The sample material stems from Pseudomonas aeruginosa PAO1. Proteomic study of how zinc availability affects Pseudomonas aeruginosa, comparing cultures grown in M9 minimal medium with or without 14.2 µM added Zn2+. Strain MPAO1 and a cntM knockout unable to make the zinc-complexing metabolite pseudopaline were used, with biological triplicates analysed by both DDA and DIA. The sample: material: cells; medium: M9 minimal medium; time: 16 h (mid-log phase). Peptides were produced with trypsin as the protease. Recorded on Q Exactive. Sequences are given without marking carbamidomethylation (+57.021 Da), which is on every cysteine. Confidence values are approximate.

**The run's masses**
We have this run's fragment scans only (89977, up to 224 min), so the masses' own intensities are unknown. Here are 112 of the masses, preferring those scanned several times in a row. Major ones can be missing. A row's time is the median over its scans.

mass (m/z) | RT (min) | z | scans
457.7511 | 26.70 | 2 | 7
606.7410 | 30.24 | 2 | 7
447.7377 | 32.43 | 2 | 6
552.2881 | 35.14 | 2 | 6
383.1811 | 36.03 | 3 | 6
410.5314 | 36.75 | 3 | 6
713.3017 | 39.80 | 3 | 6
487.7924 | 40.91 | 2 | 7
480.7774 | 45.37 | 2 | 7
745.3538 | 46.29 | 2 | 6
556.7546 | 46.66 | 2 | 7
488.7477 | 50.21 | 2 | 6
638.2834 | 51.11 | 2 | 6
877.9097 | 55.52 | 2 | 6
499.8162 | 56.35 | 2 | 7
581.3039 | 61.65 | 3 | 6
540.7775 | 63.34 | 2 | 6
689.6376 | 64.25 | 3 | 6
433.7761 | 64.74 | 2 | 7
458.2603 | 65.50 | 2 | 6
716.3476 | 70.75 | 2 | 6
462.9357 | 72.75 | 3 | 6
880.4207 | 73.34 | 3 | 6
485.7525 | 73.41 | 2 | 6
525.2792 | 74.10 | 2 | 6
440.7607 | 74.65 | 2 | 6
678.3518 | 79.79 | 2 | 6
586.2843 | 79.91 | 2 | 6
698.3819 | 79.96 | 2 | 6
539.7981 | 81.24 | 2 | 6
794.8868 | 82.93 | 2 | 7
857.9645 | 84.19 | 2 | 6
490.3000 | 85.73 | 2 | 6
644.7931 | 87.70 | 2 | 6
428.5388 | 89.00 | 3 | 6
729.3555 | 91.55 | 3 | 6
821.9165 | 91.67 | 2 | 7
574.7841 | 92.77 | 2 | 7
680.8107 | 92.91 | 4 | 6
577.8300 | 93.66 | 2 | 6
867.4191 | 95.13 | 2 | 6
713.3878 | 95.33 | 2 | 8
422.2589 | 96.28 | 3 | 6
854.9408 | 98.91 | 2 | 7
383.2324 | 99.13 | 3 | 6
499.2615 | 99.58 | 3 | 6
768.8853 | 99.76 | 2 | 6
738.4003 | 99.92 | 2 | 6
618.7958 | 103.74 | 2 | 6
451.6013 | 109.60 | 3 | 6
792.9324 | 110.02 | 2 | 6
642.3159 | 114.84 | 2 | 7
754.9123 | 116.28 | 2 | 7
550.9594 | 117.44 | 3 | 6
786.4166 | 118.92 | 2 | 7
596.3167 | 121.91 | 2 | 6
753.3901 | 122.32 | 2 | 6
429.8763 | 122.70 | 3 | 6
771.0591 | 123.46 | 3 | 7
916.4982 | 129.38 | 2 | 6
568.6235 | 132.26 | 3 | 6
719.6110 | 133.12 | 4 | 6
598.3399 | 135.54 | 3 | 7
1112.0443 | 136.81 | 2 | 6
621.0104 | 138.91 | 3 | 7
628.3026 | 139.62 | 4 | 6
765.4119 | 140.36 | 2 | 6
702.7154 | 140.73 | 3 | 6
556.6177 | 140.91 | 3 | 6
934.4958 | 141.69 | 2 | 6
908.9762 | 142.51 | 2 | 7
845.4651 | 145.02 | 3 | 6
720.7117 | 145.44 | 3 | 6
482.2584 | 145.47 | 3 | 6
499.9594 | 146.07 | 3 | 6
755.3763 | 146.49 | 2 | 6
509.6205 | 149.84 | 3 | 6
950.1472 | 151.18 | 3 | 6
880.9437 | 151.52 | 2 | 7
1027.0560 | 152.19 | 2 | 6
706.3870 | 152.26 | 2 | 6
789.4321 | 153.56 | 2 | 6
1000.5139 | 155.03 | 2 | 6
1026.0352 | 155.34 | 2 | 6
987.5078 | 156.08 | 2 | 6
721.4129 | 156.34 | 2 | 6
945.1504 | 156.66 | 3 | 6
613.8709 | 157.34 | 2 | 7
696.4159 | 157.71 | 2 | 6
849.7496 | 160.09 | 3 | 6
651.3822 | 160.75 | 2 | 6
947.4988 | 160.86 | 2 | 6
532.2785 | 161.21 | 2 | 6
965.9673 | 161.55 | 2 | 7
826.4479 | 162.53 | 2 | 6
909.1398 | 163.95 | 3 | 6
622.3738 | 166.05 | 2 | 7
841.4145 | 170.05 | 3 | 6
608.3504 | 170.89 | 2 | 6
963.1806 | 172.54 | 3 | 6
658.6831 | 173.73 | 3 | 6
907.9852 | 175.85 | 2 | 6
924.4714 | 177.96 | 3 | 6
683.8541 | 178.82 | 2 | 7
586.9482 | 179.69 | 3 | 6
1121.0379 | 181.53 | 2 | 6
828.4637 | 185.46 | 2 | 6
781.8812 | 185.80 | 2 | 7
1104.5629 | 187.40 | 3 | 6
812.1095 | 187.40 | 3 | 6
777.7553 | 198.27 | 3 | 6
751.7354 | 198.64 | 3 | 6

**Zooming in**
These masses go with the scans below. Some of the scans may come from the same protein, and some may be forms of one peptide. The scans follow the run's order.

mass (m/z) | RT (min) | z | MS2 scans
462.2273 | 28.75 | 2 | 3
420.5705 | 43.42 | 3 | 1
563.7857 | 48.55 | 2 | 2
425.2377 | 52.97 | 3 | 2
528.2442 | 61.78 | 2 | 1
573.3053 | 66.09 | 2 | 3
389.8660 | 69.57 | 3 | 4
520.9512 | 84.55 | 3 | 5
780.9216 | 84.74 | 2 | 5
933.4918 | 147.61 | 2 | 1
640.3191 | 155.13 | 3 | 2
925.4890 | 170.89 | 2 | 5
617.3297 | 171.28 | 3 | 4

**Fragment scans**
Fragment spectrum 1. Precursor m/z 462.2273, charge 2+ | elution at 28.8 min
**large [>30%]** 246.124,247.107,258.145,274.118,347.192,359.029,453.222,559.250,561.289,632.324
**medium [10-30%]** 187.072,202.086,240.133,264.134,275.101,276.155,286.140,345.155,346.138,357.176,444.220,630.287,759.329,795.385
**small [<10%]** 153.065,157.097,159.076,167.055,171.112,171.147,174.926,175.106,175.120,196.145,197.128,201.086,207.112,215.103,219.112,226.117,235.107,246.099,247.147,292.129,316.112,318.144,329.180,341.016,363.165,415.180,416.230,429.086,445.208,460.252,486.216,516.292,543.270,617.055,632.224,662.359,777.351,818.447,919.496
Rank 1: QYAVDAEK
Conf.: almost certain, 99%
Fragment annotation:
* 276.16 = y2
* 347.19 = y3
* 561.29 = y5
* 632.32 = y6
* 795.39 = y7
* 292.13 = b2
* 363.17 = b3
* 258.15 = y2-H2O
* 329.18 = y3-H2O
* 274.12 = b2-H2O
* 275.10 = b2-NH3
* 345.16 = b3-H2O
* 346.14 = b3-NH3
* 444.22 = b4-H2O
* 445.21 = b4-NH3
* 559.25 = b5-H2O
* 630.29 = b6-H2O
* 759.33 = b7-H2O
* 264.13 = a2
* 453.22 = prec-H2O^2+
* 159.08 = internal DA-CO
* 171.11 = internal AV
* 187.07 = internal DA
* 201.09 = internal AE
* 207.11 = internal YA-CO
* 215.10 = internal VD
* 235.11 = internal YA
* 286.14 = internal AVD
* 316.11 = internal DAE
* 357.18 = internal AVDA
* 415.18 = internal VDAE

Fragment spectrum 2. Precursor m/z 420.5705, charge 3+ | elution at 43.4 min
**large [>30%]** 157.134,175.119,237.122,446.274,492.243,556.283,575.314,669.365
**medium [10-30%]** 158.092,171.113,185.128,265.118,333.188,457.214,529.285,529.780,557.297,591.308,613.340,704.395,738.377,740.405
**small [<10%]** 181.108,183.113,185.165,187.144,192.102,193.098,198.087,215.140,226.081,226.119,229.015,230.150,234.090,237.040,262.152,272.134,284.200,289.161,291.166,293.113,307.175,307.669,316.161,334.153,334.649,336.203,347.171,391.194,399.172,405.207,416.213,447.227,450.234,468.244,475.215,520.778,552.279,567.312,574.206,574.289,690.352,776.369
Rank 1: ALQDKLVSNGSK
Conf.: highly likely, 95%
Fragment annotation:
* 291.17 = y3
* 405.21 = y4
* 492.24 = y5
* 591.31 = y6
* 704.40 = y7
* 185.13 = b2
* 557.30 = b11^2+
* 475.22 = y5-NH3
* 574.29 = y6-NH3
* 529.29 = y10-H2O^2+
* 529.78 = y10-NH3^2+
* 157.13 = a2

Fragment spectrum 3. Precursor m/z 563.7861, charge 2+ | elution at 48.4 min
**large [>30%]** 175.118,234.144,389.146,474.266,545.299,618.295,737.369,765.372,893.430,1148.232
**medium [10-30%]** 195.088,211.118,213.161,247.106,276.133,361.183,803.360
Rank 1: ARDFQFQSK
Conf.: more likely than not, 75%
Competing matches: another sequence or form - less likely, 25%
Fragment annotation:
* 234.14 = y2
* 618.30 = b5
* 765.37 = b6
* 893.43 = b7
* 211.12 = b2-NH3
* 737.37 = a6

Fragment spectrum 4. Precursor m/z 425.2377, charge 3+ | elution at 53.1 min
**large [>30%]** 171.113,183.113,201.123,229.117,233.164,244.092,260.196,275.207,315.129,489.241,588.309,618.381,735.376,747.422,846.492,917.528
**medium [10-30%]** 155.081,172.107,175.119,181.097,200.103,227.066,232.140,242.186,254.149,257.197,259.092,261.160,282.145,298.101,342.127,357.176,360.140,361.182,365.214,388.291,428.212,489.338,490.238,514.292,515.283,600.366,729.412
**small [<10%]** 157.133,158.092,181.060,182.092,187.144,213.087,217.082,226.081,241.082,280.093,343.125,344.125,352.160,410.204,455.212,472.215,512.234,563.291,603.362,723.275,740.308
Rank 1: LDQAVEETIKK
Conf.: almost certain, 99%
Fragment annotation:
* 275.21 = y2
* 388.29 = y3
* 489.34 = y4
* 618.38 = y5
* 747.42 = y6
* 846.49 = y7
* 917.53 = y8
* 229.12 = b2
* 357.18 = b3
* 428.21 = b4
* 257.20 = y2-H2O
* 600.37 = y5-H2O
* 729.41 = y6-H2O
* 365.21 = y6-H2O^2+
* 514.29 = y9-H2O^2+
* 410.20 = b4-H2O
* 201.12 = a2
* 315.13 = internal DQA
* 342.13 = internal EET-H2O
* 360.14 = internal EET

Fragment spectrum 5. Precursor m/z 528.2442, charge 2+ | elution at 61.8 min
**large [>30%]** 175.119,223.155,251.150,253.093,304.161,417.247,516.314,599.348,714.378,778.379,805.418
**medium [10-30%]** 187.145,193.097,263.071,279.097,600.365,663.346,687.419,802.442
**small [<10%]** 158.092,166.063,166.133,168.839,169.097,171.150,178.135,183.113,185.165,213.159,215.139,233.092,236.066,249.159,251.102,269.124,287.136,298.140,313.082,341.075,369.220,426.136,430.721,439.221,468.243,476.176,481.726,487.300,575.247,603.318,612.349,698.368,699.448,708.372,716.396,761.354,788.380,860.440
Rank 1: GGYDM[Oxidation]VIER
Conf.: almost certain, 99%
Fragment annotation:
* 175.12 = y1
* 304.16 = y2
* 417.25 = y3
* 516.31 = y4
* 663.35 = y5
* 778.38 = y6
* 158.09 = y1-NH3
* 287.14 = y2-NH3
* 599.35 = y5-CH4SO
* 714.38 = y6-CH4SO
* 761.35 = y6-NH3
* 476.18 = b5-CH4SO
* 575.25 = b6-CH4SO
* 426.14 = internal YDM[Oxidation]

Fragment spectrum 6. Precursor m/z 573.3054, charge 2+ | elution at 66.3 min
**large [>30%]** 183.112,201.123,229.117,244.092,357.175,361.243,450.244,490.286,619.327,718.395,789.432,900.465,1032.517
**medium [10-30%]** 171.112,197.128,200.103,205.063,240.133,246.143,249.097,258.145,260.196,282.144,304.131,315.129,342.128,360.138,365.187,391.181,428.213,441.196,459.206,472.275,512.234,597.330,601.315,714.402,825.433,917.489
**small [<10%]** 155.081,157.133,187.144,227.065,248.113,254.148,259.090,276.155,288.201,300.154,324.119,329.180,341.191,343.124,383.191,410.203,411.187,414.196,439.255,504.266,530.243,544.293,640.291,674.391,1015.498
Compared with scan 4, the neutral mass is about 128.10 Da lighter. Recurring here: that scan's b2, b3 and b4. Shifted by that mass: that scan's y3 to 260.20 (y2 here), y4 to 361.24 (y3 here), y5 to 490.29 (y4 here), y6 to 619.33 (y5 here), y7 to 718.40 (y6 here).
Rank 1: LDQAVEETIK
Conf.: almost certain, 99%
Fragment annotation:
* 260.20 = y2
* 361.24 = y3
* 490.29 = y4
* 619.33 = y5
* 718.40 = y6
* 789.43 = y7
* 917.49 = y8
* 1032.52 = y9
* 229.12 = b2
* 357.18 = b3
* 428.21 = b4
* 472.28 = y4-H2O
* 601.32 = y5-H2O
* 900.47 = y8-NH3
* 450.24 = y8-H2O^2+
* 1015.50 = y9-NH3
* 410.20 = b4-H2O
* 411.19 = b4-NH3
* 201.12 = a2
* 329.18 = a3
* 171.11 = internal AV
* 200.10 = internal QA
* 244.09 = internal DQ
* 259.09 = internal EE
* 282.14 = internal AVE-H2O
* 300.15 = internal AVE
* 315.13 = internal DQA
* 342.13 = internal EET-H2O
* 360.14 = internal EET
* 414.20 = internal DQAV
* 459.21 = internal VEET

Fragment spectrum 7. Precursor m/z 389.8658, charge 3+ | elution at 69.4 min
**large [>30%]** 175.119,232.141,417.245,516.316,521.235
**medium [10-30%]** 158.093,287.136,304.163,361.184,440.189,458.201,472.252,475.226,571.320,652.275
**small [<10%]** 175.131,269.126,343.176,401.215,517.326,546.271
Relative to scan 5, this peptide measures about 112.10 Da heavier. The peaks in common include that scan's y1, y2, y3 and y4.
Rank 1: KGGYDMVIER
Conf.: almost certain, 99%
Fragment annotation:
* 175.12 = y1
* 304.16 = y2
* 417.25 = y3
* 516.32 = y4
* 521.24 = b5
* 652.28 = b6
* 158.09 = y1-NH3
* 287.14 = y2-NH3

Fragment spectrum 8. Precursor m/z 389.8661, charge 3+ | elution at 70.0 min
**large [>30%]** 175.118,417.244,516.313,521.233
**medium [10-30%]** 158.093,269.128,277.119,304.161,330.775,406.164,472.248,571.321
Same precursor as scan 7. The peaks in common include scan 7's b5, y1, y2, y3 and y4.
Rank 1: KGGYDMVIER
Conf.: almost certain, 99%
Fragment annotation:
* 175.12 = y1
* 304.16 = y2
* 417.24 = y3
* 516.31 = y4
* 521.23 = b5
* 158.09 = y1-NH3

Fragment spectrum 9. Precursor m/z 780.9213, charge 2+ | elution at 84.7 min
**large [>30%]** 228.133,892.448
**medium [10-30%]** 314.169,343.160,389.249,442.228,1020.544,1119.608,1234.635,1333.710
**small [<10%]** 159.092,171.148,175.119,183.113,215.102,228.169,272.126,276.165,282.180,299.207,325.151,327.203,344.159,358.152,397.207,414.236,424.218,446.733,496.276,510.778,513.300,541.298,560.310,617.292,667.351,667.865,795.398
Rank 1: GAVVDVKPQYDITR
Conf.: almost certain, 99%
Fragment annotation:
* 175.12 = y1
* 276.17 = y2
* 389.25 = y3
* 795.40 = y6
* 892.45 = y7
* 446.73 = y7^2+
* 1020.54 = y8
* 510.78 = y8^2+
* 1119.61 = y9
* 560.31 = y9^2+
* 1234.64 = y10
* 1333.71 = y11
* 228.13 = b3
* 327.20 = b4
* 442.23 = b5
* 541.30 = b6
* 424.22 = b5-H2O
* 299.21 = a4
* 414.24 = a5
* 513.30 = a6
* 215.10 = internal VD
* 228.17 = internal VK
* 314.17 = internal VVD
* 617.29 = internal PQYDI

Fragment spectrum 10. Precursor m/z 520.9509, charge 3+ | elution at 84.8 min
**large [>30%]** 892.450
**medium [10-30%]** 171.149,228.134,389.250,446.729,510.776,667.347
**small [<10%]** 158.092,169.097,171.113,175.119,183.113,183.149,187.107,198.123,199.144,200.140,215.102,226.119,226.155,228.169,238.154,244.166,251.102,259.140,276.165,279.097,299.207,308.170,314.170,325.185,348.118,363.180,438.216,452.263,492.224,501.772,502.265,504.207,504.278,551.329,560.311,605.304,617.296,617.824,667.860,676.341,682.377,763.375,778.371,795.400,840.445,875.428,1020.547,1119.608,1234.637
The same neutral mass as scan 9, at another charge and at about the same time. Shared peaks include scan 9's y6, y7, y7^2+, y8, y8^2+, y9, y9^2+ and y10.
Rank 1: GAVVDVKPQYDITR
Conf.: almost certain, 99%
Fragment annotation:
* 175.12 = y1
* 276.17 = y2
* 389.25 = y3
* 504.28 = y4
* 795.40 = y6
* 892.45 = y7
* 446.73 = y7^2+
* 1020.55 = y8
* 510.78 = y8^2+
* 1119.61 = y9
* 560.31 = y9^2+
* 1234.64 = y10
* 617.82 = y10^2+
* 228.13 = b3
* 158.09 = y1-NH3
* 259.14 = y2-NH3
* 778.37 = y6-NH3
* 875.43 = y7-NH3
* 438.22 = y7-NH3^2+
* 501.77 = y8-H2O^2+
* 502.27 = y8-NH3^2+
* 200.14 = a3
* 171.11 = internal AV
* 171.15 = internal VV-CO
* 187.11 = internal VD-CO
* 198.12 = internal PQ-CO
* 199.14 = internal VV
* 215.10 = internal VD
* 226.12 = internal PQ
* 226.16 = internal KP
* 228.17 = internal VK
* 251.10 = internal YD-CO
* 279.10 = internal YD
* 314.17 = internal VVD
* 504.21 = internal PQYD
* 617.30 = internal PQYDI

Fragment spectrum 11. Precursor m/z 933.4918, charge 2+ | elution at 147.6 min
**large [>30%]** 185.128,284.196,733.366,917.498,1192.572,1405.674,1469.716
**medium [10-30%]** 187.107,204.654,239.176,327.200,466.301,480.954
Rank 1: IAVLNYQM[Oxidation]ALLESDAAK
Conf.: highly likely, 90%
Fragment annotation:
* 733.37 = y7
* 917.50 = y9
* 1192.57 = y11
* 1469.72 = y13
* 185.13 = b2
* 284.20 = b3
* 327.20 = internal VLN

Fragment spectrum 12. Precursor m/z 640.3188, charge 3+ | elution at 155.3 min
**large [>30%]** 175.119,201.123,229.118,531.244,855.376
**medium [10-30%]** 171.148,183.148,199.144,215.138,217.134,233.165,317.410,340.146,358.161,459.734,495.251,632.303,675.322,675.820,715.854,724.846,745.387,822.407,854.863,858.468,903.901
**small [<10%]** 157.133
Rank 1: no confident match

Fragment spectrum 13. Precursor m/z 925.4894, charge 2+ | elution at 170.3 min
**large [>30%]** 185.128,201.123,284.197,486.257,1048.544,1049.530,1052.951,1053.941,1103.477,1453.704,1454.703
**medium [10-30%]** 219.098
Against scan 11, the neutral mass is about 16.00 Da lighter. The peaks in common include scan 11's b2 and b3. Shifted by that mass: that scan's y13 to 1453.70.
Rank 1: IAVLNYQMALLESDAAK
Conf.: highly likely, 90%
Fragment annotation:
* 1048.54 = y10
* 1453.70 = y13
* 185.13 = b2
* 284.20 = b3
* 201.12 = y2-NH3
* 1454.70 = y13 iso1

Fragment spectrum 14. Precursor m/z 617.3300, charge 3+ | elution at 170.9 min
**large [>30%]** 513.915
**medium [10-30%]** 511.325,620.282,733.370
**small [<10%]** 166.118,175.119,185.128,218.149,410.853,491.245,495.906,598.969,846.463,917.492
Against scan 11, this peptide measures about 16.00 Da lighter. The peaks in common include scan 11's b2, y7 and y9.
Rank 1: IAVLNYQMALLESDAAK
Conf.: almost certain, 99%
Fragment annotation:
* 218.15 = y2
* 491.25 = y5
* 620.28 = y6
* 733.37 = y7
* 846.46 = y8
* 917.49 = y9
* 185.13 = b2
* 511.33 = b5

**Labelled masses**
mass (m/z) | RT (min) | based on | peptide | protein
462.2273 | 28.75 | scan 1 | QYAVDAEK | PA3647
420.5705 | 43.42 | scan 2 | ALQDKLVSNGSK | PA3647
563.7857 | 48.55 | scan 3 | ARDFQFQSK (uncertain) | PA3647, if the peptide is right
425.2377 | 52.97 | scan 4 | LDQAVEETIKK | PA3647
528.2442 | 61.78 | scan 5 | GGYDM[Oxidation]VIER | PA3647
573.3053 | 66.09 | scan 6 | LDQAVEETIK | PA3647
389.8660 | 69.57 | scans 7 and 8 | KGGYDMVIER | PA3647
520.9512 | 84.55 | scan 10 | GAVVDVKPQYDITR | PA3647
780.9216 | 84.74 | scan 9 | GAVVDVKPQYDITR | PA3647
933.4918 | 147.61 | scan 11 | IAVLNYQM[Oxidation]ALLESDAAK | PA3647
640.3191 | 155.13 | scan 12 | not assigned | -
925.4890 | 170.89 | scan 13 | IAVLNYQMALLESDAAK | PA3647
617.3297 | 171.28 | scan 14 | IAVLNYQMALLESDAAK | PA3647

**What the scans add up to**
- Scans 1, 2, 4, 5, 6, 7, 8, 9, 10, 11, 13 and 14: 8 peptides of Skp-like protein (PA3647, Q9HXY5). These scans cover residues 26-50, 68-79 and 125-158 of its 168 residues. Scan 3 may belong here too.